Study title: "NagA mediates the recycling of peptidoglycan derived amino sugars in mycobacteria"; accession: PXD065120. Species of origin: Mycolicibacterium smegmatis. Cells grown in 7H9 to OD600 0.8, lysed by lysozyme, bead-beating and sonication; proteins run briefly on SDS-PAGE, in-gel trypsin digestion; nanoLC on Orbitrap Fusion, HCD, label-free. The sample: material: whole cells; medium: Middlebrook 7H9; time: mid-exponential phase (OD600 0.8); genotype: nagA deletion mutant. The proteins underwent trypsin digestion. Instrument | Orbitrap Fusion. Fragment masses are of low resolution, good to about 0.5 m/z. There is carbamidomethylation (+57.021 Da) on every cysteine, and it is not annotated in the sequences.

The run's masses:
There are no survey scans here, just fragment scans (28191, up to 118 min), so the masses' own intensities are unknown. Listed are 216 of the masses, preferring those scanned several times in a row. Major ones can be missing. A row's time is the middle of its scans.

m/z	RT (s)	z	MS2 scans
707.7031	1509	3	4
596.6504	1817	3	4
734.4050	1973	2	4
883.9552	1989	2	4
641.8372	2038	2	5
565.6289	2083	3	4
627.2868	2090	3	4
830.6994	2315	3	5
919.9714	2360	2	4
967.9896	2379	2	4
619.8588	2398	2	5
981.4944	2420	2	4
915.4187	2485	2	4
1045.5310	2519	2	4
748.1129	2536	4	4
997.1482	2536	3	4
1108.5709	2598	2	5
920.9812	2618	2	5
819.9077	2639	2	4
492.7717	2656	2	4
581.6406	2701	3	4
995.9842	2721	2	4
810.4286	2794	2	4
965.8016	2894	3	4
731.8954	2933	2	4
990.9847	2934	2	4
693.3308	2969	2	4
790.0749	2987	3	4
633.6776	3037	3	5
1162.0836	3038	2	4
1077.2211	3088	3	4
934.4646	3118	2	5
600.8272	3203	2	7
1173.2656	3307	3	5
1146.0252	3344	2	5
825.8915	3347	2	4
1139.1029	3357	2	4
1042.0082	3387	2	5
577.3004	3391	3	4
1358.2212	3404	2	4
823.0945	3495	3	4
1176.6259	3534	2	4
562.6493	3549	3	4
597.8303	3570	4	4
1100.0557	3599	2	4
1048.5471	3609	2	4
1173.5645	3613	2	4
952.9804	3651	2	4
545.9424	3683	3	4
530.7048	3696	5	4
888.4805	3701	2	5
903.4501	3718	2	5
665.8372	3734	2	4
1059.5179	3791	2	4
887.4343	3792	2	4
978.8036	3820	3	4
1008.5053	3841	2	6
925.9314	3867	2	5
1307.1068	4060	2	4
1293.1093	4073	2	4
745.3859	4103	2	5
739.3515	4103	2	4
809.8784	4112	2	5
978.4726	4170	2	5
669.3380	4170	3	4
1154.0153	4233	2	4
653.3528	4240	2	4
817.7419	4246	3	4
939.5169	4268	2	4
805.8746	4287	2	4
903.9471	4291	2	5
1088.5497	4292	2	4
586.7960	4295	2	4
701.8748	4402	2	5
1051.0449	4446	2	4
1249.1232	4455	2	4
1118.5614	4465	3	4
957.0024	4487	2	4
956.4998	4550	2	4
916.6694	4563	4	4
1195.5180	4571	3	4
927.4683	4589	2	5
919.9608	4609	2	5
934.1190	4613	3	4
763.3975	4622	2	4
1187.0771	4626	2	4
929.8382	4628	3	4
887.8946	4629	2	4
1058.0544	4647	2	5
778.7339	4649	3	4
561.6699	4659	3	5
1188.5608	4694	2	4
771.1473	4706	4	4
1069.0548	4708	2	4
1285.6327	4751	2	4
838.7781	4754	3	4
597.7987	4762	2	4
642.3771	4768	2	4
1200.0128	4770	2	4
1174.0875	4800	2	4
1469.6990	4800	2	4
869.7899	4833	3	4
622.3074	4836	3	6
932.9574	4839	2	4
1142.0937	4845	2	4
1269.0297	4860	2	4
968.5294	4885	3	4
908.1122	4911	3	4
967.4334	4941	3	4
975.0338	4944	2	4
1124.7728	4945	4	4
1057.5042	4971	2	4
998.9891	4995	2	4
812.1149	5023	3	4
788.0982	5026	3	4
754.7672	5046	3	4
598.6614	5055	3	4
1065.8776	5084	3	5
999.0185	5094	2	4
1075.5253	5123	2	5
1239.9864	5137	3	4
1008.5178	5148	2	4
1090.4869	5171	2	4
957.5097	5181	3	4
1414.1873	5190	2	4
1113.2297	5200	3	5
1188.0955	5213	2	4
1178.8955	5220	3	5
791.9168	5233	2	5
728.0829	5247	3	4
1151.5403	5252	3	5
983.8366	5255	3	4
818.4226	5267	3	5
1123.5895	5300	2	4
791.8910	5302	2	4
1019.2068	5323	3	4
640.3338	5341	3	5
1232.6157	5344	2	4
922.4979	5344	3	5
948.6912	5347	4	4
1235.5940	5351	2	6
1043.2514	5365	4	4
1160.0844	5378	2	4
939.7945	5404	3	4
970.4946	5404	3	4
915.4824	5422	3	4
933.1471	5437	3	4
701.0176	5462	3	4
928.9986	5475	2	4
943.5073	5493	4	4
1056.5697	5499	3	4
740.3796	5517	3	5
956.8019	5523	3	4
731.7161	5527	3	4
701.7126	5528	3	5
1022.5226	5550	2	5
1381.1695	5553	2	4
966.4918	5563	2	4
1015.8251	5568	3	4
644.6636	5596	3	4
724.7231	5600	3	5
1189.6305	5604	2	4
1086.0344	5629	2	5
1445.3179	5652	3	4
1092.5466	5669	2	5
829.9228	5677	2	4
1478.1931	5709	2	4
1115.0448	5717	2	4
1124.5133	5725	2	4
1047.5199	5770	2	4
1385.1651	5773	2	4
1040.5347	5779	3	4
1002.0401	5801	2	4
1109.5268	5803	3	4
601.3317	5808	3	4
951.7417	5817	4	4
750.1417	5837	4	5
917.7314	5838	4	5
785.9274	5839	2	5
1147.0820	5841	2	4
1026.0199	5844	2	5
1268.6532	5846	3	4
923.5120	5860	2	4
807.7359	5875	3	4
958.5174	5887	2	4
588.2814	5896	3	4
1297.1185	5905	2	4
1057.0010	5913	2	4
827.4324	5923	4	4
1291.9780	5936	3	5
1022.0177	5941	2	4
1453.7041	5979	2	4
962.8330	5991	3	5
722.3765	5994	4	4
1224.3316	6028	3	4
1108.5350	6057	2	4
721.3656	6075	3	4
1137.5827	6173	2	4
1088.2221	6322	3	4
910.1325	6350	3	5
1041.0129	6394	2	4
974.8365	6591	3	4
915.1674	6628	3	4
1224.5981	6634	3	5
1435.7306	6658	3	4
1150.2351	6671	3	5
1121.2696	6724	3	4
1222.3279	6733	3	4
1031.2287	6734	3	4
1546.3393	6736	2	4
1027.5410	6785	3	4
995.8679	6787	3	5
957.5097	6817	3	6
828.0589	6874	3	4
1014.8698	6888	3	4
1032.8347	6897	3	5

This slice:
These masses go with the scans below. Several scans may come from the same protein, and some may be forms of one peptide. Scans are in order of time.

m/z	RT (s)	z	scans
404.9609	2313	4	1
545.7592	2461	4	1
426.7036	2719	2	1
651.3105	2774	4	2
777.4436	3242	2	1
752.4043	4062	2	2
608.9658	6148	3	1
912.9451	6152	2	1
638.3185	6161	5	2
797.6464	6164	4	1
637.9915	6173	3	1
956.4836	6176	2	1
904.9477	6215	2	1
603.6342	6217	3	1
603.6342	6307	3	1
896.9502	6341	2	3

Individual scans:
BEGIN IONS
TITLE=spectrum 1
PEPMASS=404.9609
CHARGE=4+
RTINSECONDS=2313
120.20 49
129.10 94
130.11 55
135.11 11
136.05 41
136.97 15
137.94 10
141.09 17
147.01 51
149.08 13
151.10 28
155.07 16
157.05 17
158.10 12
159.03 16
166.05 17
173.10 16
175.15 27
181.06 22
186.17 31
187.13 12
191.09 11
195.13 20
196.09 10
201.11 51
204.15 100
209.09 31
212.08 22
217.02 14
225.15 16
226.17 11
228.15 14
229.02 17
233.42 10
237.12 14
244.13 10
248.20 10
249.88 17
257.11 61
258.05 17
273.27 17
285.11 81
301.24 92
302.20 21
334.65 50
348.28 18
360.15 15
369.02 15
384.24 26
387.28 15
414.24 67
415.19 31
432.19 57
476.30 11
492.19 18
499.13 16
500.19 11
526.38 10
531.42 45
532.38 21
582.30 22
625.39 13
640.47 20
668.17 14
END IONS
Peptide matches:
1. HFFVHYKDLEPGK (firm)
Matched peaks:
120.20 → Imm-F
129.10 → y1-H2O
136.05 → Imm-Y
147.01 → y1
186.17 → y2-H2O
204.15 → y2
257.11 → a2
285.11 → b2
301.24 → y3
334.65 → b5^2
414.24 → b3-H2O
432.19 → b3
531.42 → b4
532.38 → b4 M+1

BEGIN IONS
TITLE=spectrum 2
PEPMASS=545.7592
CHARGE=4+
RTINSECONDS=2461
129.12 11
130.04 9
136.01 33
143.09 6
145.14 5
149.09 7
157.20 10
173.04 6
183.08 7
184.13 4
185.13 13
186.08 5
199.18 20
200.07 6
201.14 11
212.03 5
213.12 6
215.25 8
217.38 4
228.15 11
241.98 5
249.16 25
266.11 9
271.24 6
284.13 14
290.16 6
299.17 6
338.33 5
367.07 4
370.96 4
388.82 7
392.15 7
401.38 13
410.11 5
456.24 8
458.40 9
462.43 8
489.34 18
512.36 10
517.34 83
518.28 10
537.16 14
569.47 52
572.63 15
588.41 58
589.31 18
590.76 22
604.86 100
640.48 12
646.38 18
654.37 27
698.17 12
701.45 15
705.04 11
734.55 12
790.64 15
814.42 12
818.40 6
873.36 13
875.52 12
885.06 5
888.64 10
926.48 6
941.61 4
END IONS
Peptide matches:
1. AGHGSM(+15.99)VHDDNAVTAIAGAVDR (firm)
Matched peaks:
129.12 → b2
157.20 → y1-H2O
266.11 → b3
290.16 → y2
392.15 → b5-H2O
410.11 → b5
512.36 → b10^2
517.34 → y5
518.28 → y5 M+1
569.47 → b11^2
588.41 → y6
589.31 → y6 M+1
604.86 → b12^2
654.37 → b13^2
701.45 → y7
705.04 → b14^2
873.36 → y9

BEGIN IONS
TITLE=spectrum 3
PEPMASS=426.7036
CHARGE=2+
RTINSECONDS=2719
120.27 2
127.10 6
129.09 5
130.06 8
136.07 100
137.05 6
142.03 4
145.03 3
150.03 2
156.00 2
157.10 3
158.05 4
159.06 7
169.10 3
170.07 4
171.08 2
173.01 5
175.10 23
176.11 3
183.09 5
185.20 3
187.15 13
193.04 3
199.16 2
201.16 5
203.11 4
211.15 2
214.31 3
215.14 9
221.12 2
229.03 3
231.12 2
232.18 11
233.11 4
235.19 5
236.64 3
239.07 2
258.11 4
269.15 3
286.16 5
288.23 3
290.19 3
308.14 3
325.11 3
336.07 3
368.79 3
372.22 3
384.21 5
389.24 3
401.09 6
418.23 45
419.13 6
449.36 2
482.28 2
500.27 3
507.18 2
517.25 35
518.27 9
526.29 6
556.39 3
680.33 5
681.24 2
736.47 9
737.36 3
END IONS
Peptide matches:
1. DGYVWGR (firm)
Matched peaks:
136.07 → Imm-Y
145.03 → a2
157.10 → y1-H2O
158.05 → y1-NH3
159.06 → Imm-W
173.01 → b2
175.10 → y1
215.14 → y2-NH3
232.18 → y2
308.14 → a3
336.07 → b3
500.27 → y4-NH3
517.25 → y4
518.27 → y4 M+1
680.33 → y5
681.24 → y5 M+1

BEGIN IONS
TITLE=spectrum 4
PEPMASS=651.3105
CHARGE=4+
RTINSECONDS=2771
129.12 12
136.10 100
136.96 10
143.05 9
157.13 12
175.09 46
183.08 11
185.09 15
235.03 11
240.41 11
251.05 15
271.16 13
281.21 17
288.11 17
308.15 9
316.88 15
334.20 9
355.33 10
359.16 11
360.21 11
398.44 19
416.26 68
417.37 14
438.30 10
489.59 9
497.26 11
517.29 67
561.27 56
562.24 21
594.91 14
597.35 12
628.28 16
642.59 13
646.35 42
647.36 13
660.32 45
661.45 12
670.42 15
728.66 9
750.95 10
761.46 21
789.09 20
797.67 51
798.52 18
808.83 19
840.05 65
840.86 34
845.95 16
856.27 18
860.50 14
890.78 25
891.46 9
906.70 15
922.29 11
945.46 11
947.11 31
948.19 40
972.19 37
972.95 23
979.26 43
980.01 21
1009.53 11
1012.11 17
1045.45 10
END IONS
Peptide matches:
1. M(+15.99)RQEVYADSRPLTDYDETGALR (firm)
Matched peaks:
136.10 → Imm-Y
157.13 → y1-H2O
175.09 → y1
271.16 → y2-NH3
281.21 → b4^2
288.11 → y2
359.16 → y3
416.26 → y4
417.37 → y4 M+1
517.29 → y5
561.27 → b4
562.24 → b4 M+1
646.35 → y6
647.36 → y6 M+1
660.32 → b5
661.45 → b5 M+1
761.46 → y7
797.67 → y14^2
840.05 → b14^2
890.78 → y16^2
972.19 → y17^2
979.26 → b16^2
1009.53 → b8

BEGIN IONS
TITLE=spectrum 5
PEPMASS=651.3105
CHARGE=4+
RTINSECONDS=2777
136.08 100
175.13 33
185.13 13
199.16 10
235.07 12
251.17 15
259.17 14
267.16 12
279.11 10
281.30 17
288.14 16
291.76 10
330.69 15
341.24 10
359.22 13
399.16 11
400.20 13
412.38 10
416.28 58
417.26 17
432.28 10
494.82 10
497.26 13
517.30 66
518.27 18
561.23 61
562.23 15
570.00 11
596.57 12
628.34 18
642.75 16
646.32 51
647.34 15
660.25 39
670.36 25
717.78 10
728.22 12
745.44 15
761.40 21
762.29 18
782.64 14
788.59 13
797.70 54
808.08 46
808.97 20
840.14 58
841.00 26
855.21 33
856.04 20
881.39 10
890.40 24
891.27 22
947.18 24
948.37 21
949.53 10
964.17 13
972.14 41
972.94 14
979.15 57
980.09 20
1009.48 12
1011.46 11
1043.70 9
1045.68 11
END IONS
The same precursor as scan 4 and at about the same time. Shared peaks include scan 4's y3, y4, y5, y6, y7, y14^2, y16^2 and y17^2.
Peptide matches:
1. M(+15.99)RQEVYADSRPLTDYDETGALR (firm)
Matched peaks:
136.08 → Imm-Y
175.13 → y1
259.17 → y5^2
281.30 → b4^2
288.14 → y2
330.69 → b5^2
341.24 → y3-H2O
359.22 → y3
412.38 → b6^2
416.28 → y4
417.26 → y4 M+1
432.28 → b3
517.30 → y5
518.27 → y5 M+1
561.23 → b4
562.23 → b4 M+1
628.34 → y6-H2O
646.32 → y6
647.34 → y6 M+1
660.25 → b5
761.40 → y7
782.64 → b13^2
797.70 → y14^2
840.14 → b14^2
855.21 → y15^2
890.40 → y16^2
972.14 → y17^2
979.15 → b16^2
1009.48 → b8
1043.70 → b17^2

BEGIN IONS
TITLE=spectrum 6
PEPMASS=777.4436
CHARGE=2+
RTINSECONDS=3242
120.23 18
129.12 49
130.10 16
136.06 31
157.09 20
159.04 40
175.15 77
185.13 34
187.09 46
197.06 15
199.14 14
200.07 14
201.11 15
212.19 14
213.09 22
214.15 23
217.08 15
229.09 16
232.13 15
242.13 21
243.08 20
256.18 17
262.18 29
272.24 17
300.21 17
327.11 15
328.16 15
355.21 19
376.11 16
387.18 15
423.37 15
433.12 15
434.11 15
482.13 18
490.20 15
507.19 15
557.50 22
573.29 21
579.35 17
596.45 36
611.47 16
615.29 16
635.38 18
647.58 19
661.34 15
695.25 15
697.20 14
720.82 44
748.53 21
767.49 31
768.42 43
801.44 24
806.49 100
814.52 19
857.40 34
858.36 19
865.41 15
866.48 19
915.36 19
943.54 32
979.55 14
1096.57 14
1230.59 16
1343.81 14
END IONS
Peptide matches:
1. IPETGLHPLPPGLGR (firm)
Matched peaks:
157.09 → y1-H2O
175.15 → y1
214.15 → y2-H2O
232.13 → y2
355.21 → y7^2
423.37 → b8^2 or b4-H2O
557.50 → y11^2
579.35 → y6-NH3
596.45 → y6
611.47 → b6
720.82 → y14^2
748.53 → b7
768.42 → prec-H2O^2
806.49 → y8
943.54 → y9
1343.81 → y13

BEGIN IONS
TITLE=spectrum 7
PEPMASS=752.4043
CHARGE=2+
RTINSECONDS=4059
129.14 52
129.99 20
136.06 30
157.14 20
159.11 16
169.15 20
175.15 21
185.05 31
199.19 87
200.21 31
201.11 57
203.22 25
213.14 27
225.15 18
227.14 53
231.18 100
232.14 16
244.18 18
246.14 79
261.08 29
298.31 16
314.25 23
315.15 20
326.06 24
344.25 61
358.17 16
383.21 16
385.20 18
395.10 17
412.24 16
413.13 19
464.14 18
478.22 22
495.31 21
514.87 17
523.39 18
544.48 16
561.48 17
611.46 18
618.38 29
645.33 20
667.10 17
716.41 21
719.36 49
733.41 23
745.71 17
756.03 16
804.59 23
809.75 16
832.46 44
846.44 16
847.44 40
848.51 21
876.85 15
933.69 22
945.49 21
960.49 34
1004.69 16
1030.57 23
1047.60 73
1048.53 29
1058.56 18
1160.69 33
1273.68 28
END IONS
Peptide matches:
1. TELLSLQTGSIDAR (firm)
Matched peaks:
157.14 → y1-H2O
175.15 → y1
203.22 → a2
213.14 → b2-H2O
231.18 → b2
246.14 → y2
344.25 → b3
544.48 → b5
561.48 → y5
618.38 → y6
719.36 → y7
847.44 → y8
848.51 → y8 M+1
960.49 → y9
1030.57 → b10
1047.60 → y10
1048.53 → y10 M+1
1160.69 → y11
1273.68 → y12

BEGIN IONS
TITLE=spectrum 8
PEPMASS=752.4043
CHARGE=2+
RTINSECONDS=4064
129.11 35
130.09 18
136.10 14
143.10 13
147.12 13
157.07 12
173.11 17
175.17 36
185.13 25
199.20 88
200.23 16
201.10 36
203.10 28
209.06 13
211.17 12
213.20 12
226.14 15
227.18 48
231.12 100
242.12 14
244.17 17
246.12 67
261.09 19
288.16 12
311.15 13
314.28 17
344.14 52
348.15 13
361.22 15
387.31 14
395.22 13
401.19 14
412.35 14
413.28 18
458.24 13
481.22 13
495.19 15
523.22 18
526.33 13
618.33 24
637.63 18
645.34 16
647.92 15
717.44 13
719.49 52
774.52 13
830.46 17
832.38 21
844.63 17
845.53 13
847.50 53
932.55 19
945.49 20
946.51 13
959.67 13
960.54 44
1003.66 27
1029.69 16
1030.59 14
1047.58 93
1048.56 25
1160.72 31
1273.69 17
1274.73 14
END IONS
Same precursor as scan 7 and at about the same time. Shared peaks include scan 7's y2, y6, y7, y8, y9, y10, y11 and y12.
Peptide matches:
1. TELLSLQTGSIDAR (firm)
Matched peaks:
157.07 → y1-H2O
175.17 → y1
203.10 → a2
213.20 → b2-H2O
231.12 → b2
246.12 → y2
344.14 → b3
361.22 → y3
526.33 → b5-H2O
618.33 → y6
637.63 → y12^2
719.49 → y7
830.46 → y8-NH3
847.50 → y8
960.54 → y9
1047.58 → y10
1048.56 → y10 M+1
1160.72 → y11
1273.69 → y12
1274.73 → y12 M+1

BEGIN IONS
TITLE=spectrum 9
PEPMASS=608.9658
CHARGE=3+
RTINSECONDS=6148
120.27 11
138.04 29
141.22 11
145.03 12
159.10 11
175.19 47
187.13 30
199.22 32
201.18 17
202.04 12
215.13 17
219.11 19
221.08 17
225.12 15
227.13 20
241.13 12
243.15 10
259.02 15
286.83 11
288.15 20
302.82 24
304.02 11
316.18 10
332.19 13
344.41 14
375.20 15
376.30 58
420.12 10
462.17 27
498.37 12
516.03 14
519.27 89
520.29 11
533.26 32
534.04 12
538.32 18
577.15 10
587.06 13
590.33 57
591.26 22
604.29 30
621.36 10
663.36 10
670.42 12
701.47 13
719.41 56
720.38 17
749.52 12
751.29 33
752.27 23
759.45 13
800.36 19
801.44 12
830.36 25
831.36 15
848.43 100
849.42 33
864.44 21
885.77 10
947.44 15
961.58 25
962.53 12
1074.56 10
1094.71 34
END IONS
Peptide matches:
1. AM(+15.99)SNIAM(+15.99)LLEEAGSSLR (firm)
Matched peaks:
175.19 → y1
219.11 → b2
288.15 → y2 or b3-H2O
375.20 → y3
376.30 → b7^2
420.12 → b4
462.17 → y4
519.27 → y5
520.29 → y5 M+1
533.26 → b5
590.33 → y6
591.26 → y6 M+1
604.29 → b6
719.41 → y7
720.38 → y7 M+1
751.29 → b7
848.43 → y8
849.42 → y8 M+1
864.44 → b8
961.58 → y9
962.53 → y9 M+1
1074.56 → y10

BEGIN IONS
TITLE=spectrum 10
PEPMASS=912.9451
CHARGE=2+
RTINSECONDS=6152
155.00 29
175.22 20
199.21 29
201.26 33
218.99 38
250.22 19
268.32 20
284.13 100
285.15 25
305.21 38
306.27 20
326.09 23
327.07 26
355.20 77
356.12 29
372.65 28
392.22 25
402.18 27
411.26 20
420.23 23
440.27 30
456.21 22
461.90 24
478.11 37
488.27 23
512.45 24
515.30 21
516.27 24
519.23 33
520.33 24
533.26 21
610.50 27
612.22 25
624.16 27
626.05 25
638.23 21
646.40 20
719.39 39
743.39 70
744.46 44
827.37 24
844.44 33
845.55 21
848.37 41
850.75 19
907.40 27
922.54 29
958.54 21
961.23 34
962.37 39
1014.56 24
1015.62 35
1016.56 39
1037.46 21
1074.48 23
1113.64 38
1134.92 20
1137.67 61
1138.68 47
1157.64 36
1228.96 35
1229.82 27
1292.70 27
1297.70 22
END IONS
The same neutral mass as scan 9, in a different charge state and at about the same time. Shared peaks include scan 9's b2, b4, b5, y1, y5, y7, y8 and y10.
Peptide matches:
1. AM(+15.99)SNIAM(+15.99)LLEEAGSSLR (firm)
Matched peaks:
175.22 → y1
218.99 → b2
402.18 → b4-H2O
420.23 → b4
515.30 → b5-H2O
516.27 → b5-NH3
519.23 → y5
533.26 → b5
719.39 → y7
848.37 → y8
1074.48 → y10
1292.70 → y12

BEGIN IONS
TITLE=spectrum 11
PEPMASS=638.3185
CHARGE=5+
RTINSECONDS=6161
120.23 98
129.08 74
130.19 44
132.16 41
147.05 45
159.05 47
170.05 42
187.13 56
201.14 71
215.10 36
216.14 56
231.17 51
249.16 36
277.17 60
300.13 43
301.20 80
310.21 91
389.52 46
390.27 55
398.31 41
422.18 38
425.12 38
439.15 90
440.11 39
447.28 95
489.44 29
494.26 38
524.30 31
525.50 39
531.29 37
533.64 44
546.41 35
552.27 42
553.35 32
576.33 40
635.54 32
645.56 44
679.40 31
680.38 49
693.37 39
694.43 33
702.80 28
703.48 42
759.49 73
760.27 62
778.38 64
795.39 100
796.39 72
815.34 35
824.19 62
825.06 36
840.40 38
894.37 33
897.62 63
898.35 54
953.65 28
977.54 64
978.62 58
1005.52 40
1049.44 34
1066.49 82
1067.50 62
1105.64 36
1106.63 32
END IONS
Peptide matches:
1. WDHIQDVGDISQFELDAIKHFFVHYK (firm)
Matched peaks:
120.23 → Imm-F
147.05 → y1
159.05 → Imm-W
310.21 → y2
398.31 → b6^2
439.15 → b3
447.28 → y3
489.44 → y7^2
546.41 → y4
552.27 → b4
680.38 → b5
693.37 → y5
702.80 → y11^2 or y17-NH3^3
795.39 → b6
824.19 → y13^2
840.40 → y6
894.37 → b7
897.62 → y14^2
977.54 → y7
1066.49 → b9
1067.50 → b9 M+1
1105.64 → y8

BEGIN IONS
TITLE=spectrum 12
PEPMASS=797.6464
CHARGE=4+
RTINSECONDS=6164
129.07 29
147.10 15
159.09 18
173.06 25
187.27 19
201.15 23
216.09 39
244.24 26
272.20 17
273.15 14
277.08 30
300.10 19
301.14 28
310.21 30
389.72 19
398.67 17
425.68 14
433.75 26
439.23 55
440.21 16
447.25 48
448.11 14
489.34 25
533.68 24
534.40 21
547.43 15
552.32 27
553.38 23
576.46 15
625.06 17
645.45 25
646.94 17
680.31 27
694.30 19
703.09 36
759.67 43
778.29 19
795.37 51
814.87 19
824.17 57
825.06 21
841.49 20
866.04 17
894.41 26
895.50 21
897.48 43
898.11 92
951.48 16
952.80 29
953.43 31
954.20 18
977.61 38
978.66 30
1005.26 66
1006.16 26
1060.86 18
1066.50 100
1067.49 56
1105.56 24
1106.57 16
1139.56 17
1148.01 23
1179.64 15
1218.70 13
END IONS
Same neutral mass as scan 11, at another charge and at about the same time. Recurring here: scan 11's y1, y2, y3, y7, y7^2, y8, y13^2 and y14^2.
Peptide matches:
1. WDHIQDVGDISQFELDAIKHFFVHYK (firm)
Matched peaks:
147.10 → y1
159.09 → Imm-W
310.21 → y2
439.23 → b3
440.21 → b3 M+1
447.25 → y3
448.11 → y3 M+1
489.34 → y7^2
533.68 → b9^2
552.32 → b4
645.45 → y10^2
680.31 → b5
703.09 → y11^2
795.37 → b6
824.17 → y13^2
894.41 → b7
897.48 → y14^2
951.48 → b8
977.61 → y7
978.66 → y7 M+1
1005.26 → y16^2
1066.50 → b9
1067.49 → b9 M+1
1105.56 → y8
1106.57 → y8 M+1
1179.64 → b10
1218.70 → y9

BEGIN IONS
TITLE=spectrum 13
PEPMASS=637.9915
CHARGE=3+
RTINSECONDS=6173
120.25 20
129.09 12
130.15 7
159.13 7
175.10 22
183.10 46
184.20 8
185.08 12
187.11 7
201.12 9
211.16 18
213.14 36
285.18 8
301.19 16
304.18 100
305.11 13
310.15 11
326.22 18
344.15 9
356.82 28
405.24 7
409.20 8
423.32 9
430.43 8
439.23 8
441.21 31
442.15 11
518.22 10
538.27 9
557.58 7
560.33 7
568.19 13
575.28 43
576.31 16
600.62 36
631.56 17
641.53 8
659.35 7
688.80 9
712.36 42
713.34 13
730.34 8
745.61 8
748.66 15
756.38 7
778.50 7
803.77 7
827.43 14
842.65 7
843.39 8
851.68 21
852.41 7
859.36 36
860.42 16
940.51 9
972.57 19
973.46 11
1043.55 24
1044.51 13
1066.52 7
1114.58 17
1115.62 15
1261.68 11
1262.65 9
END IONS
Peptide matches:
1. LPPDLDFAALFHGVDER (firm)
Matched peaks:
175.10 → y1
183.10 → a2
211.16 → b2
304.18 → y2
326.22 → b6^2
356.82 → y6^2
405.24 → b4-H2O
423.32 → b4
430.43 → y7^2
518.22 → y4
568.19 → y15^3
575.28 → y5
576.31 → y5 M+1
600.62 → y16^3 or b11^2
631.56 → y11^2
688.80 → y12^2
712.36 → y6
713.34 → y6 M+1
745.61 → y13^2
842.65 → y15-H2O^2
851.68 → y15^2
859.36 → y7
860.42 → y7 M+1
940.51 → b9
972.57 → y8
973.46 → y8 M+1
1043.55 → y9
1044.51 → y9 M+1
1114.58 → y10
1261.68 → y11
1262.65 → y11 M+1

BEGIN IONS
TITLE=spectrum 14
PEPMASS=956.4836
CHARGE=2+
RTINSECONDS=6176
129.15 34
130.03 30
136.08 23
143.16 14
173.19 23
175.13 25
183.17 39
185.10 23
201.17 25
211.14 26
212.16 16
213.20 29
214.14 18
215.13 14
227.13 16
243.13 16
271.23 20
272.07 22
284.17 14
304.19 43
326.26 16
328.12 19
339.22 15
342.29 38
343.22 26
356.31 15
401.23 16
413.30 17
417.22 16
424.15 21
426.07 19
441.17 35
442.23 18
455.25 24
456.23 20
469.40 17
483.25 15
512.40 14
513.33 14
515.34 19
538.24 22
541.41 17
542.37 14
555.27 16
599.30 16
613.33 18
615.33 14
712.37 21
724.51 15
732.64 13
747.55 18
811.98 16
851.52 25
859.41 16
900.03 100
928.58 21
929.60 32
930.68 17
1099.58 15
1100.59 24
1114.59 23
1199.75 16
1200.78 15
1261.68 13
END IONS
The same neutral mass as scan 13, in a different charge state and at about the same time. Recurring here: scan 13's b2, y1, y2, y6, y7, y10 and y11.
Peptide matches:
1. LPPDLDFAALFHGVDER (firm)
Matched peaks:
175.13 → y1
183.17 → a2
211.14 → b2
304.19 → y2
401.23 → y3-H2O
712.37 → y6
747.55 → b14^2
851.52 → y15^2 or b8-H2O
859.41 → y7
900.03 → y16^2
1114.59 → y10
1261.68 → y11

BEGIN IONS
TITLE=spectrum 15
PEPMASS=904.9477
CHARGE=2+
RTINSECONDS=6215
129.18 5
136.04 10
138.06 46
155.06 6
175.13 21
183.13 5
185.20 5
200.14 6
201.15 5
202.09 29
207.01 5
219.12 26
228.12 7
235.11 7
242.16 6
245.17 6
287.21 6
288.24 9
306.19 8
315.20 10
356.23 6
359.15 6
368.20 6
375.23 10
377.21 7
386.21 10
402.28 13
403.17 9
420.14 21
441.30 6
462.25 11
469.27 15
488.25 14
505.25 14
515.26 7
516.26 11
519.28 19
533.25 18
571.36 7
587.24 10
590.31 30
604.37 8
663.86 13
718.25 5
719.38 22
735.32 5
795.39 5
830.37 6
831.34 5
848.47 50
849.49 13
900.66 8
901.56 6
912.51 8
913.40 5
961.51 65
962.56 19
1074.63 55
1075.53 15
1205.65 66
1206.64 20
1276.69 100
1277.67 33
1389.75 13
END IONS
Relative to scan 9, the neutral mass is about 15.99 Da lighter. Recurring here: scan 9's y3, y4, y5, y6, y7, y8, y9 and y10. Shifted by that mass: that scan's b7 to 735.32.
Peptide matches:
1. AM(+15.99)SNIAMLLEEAGSSLR (firm)
Matched peaks:
175.13 → y1
202.09 → b2-NH3
219.12 → b2
288.24 → y2
306.19 → b3
375.23 → y3
402.28 → b4-H2O
420.14 → b4
462.25 → y4
505.25 → a5
515.26 → b5-H2O
516.26 → b5-NH3
519.28 → y5
533.25 → b5
587.24 → b6-NH3
590.31 → y6
604.37 → b6
718.25 → b7-NH3
719.38 → y7
735.32 → b7
848.47 → y8
849.49 → y8 M+1
961.51 → y9
962.56 → y9 M+1
1074.63 → y10
1075.53 → y10 M+1
1205.65 → y11
1206.64 → y11 M+1
1276.69 → y12
1277.67 → y12 M+1
1389.75 → y13

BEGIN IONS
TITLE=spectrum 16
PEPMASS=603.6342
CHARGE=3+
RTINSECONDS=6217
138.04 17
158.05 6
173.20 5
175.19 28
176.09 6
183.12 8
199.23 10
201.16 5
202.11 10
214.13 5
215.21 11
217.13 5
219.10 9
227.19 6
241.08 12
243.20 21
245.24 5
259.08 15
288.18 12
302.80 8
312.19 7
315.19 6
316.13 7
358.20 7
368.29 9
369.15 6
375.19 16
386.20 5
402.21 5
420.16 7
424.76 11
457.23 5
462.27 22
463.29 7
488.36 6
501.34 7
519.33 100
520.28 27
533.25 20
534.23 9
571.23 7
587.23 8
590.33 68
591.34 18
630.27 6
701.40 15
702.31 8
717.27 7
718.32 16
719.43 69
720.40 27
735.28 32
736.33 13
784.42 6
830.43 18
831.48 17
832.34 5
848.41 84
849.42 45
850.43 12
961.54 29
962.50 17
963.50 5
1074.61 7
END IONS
Same neutral mass as scan 15, at another charge and at about the same time. Shared peaks include scan 15's y1, y2, y3, y4, y5, y6, y7 and y10.
Peptide matches:
1. AM(+15.99)SNIAMLLEEAGSSLR (firm)
Matched peaks:
158.05 → y1-NH3
175.19 → y1
201.16 → b2-H2O
219.10 → b2
288.18 → y2
358.20 → y3-NH3
368.29 → b7^2
375.19 → y3
402.21 → b4-H2O
420.16 → b4
424.76 → y8^2 or b8^2
462.27 → y4
463.29 → y4 M+1
501.34 → y5-H2O
519.33 → y5
520.28 → y5 M+1
533.25 → b5
534.23 → b5 M+1
587.23 → b6-NH3
590.33 → y6
591.34 → y6 M+1
701.40 → y7-H2O
717.27 → b7-H2O
718.32 → b7-NH3 or b14^2
719.43 → y7
720.40 → y7 M+1
735.28 → b7
736.33 → b7 M+1
830.43 → b8-H2O or y8-H2O
848.41 → y8 or b8
961.54 → y9 or b9
1074.61 → y10

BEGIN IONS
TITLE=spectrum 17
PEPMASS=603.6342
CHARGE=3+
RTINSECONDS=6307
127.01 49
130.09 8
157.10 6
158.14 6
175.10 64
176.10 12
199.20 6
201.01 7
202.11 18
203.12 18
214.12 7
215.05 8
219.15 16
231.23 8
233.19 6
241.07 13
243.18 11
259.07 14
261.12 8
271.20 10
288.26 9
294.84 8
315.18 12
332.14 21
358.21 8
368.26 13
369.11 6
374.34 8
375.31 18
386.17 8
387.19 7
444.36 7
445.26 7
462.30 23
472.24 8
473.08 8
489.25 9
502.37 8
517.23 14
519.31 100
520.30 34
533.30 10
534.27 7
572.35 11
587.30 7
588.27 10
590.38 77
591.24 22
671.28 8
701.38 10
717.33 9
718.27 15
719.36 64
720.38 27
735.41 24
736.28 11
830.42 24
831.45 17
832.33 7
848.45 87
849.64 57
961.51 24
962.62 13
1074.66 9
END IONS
The same precursor as scan 16. A modification may sit on another residue here, which would move the fragments between the two sites. Recurring here: scan 16's b7, y2, y3, y4, y5, y6, y7 and y10.
Peptide matches:
1. AMSNIAM(+15.99)LLEEAGSSLR (firm)
Matched peaks:
157.10 → y1-H2O
158.14 → y1-NH3
175.10 → y1 or a2
271.20 → y2-NH3
288.26 → y2
294.84 → b6^2
358.21 → y3-NH3
375.31 → y3
386.17 → b4-H2O
444.36 → y4-H2O
445.26 → y4-NH3
462.30 → y4
472.24 → b9-H2O^2 or y9-H2O^2
489.25 → a5
517.23 → b5
519.31 → y5
520.30 → y5 M+1
572.35 → y6-H2O
588.27 → b6
590.38 → y6
591.24 → y6 M+1
701.38 → y7-H2O
717.33 → b7-H2O
718.27 → b7-NH3 or b14^2
719.36 → y7
720.38 → y7 M+1
735.41 → b7
736.28 → b7 M+1
830.42 → b8-H2O or y8-H2O
848.45 → y8 or b8
961.51 → y9 or b9
1074.66 → y10

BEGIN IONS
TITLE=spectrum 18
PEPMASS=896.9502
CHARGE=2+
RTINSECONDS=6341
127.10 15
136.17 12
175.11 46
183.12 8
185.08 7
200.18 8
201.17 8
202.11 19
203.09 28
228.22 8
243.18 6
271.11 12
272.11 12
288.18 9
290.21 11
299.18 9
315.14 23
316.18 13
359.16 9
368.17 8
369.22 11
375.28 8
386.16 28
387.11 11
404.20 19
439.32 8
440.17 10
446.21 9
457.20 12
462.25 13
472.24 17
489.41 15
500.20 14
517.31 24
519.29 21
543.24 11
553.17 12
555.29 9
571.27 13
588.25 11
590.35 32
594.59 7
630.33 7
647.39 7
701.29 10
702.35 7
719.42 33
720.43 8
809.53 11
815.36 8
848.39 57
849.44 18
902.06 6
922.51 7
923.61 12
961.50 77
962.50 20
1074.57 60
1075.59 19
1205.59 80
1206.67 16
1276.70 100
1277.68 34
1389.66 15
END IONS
Against scan 16, this peptide measures about 15.99 Da lighter. The peaks in common include scan 16's y2, y3, y4, y5, y6, y7 and y10. Shifted by that mass: scan 16's b2 to 203.09, b4 to 404.20, b5 to 517.31.
Peptide matches:
1. AMSNIAMLLEEAGSSLR (firm)
Matched peaks:
175.11 → y1 or a2
185.08 → b2-H2O
203.09 → b2
271.11 → y2-NH3
272.11 → b3-H2O
288.18 → y2
290.21 → b3
375.28 → y3
386.16 → b4-H2O
404.20 → b4
462.25 → y4
500.20 → b5-NH3
517.31 → b5
519.29 → y5
571.27 → b6-NH3
588.25 → b6
590.35 → y6
701.29 → b7-H2O
719.42 → y7
720.43 → y7 M+1
815.36 → b8-NH3
848.39 → y8
849.44 → y8 M+1
961.50 → y9
962.50 → y9 M+1
1074.57 → y10
1075.59 → y10 M+1
1205.59 → y11
1206.67 → y11 M+1
1276.70 → y12
1277.68 → y12 M+1
1389.66 → y13

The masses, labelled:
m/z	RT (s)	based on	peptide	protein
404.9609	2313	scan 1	HFFVHYKDLEPGK	ppa
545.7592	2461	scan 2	AGHGSM(+15.99)VHDDNAVTAIAGAVDR	Peptidase M20 (A0QZZ1)
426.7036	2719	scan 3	DGYVWGR	Peptidase M20 (A0QZZ1)
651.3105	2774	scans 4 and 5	M(+15.99)RQEVYADSRPLTDYDETGALR	Integral membrane protein (I7GG50)
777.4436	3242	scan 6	IPETGLHPLPPGLGR	Integral membrane protein (I7GG50)
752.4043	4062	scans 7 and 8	TELLSLQTGSIDAR	Intracellular protease, PfpI family protein (A0QPV9)
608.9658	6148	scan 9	AM(+15.99)SNIAM(+15.99)LLEEAGSSLR	Endoribonuclease L-PSP superfamily protein (A0QT19)
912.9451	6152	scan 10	AM(+15.99)SNIAM(+15.99)LLEEAGSSLR	Endoribonuclease L-PSP superfamily protein (A0QT19)
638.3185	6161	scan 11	WDHIQDVGDISQFELDAIKHFFVHYK	ppa
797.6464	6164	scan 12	WDHIQDVGDISQFELDAIKHFFVHYK	ppa
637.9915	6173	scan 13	LPPDLDFAALFHGVDER	Peptidase M20 (A0QZZ1)
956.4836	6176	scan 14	LPPDLDFAALFHGVDER	Peptidase M20 (A0QZZ1)
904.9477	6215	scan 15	AM(+15.99)SNIAMLLEEAGSSLR	Endoribonuclease L-PSP superfamily protein (A0QT19)
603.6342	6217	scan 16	AM(+15.99)SNIAMLLEEAGSSLR	Endoribonuclease L-PSP superfamily protein (A0QT19)
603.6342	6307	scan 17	AMSNIAM(+15.99)LLEEAGSSLR	Endoribonuclease L-PSP superfamily protein (A0QT19)
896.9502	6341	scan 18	AMSNIAMLLEEAGSSLR	Endoribonuclease L-PSP superfamily protein (A0QT19)

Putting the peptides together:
- Scans 1, 11 and 12: 2 peptides of Inorganic pyrophosphatase (ppa, A0R597). These scans cover residues 102-133 of its 162 residues.
- Scans 2, 3, 13 and 14: 3 peptides of Peptidase M20 (MSMEG_4200, A0QZZ1). These scans cover residues 107-113, 218-239 and 408-424 of its 444 residues.
- Scans 4, 5 and 6: 2 peptides of Integral membrane protein (MSMEI_6600, I7GG50). These scans cover residues 29-43 and 215-236 of its 330 residues.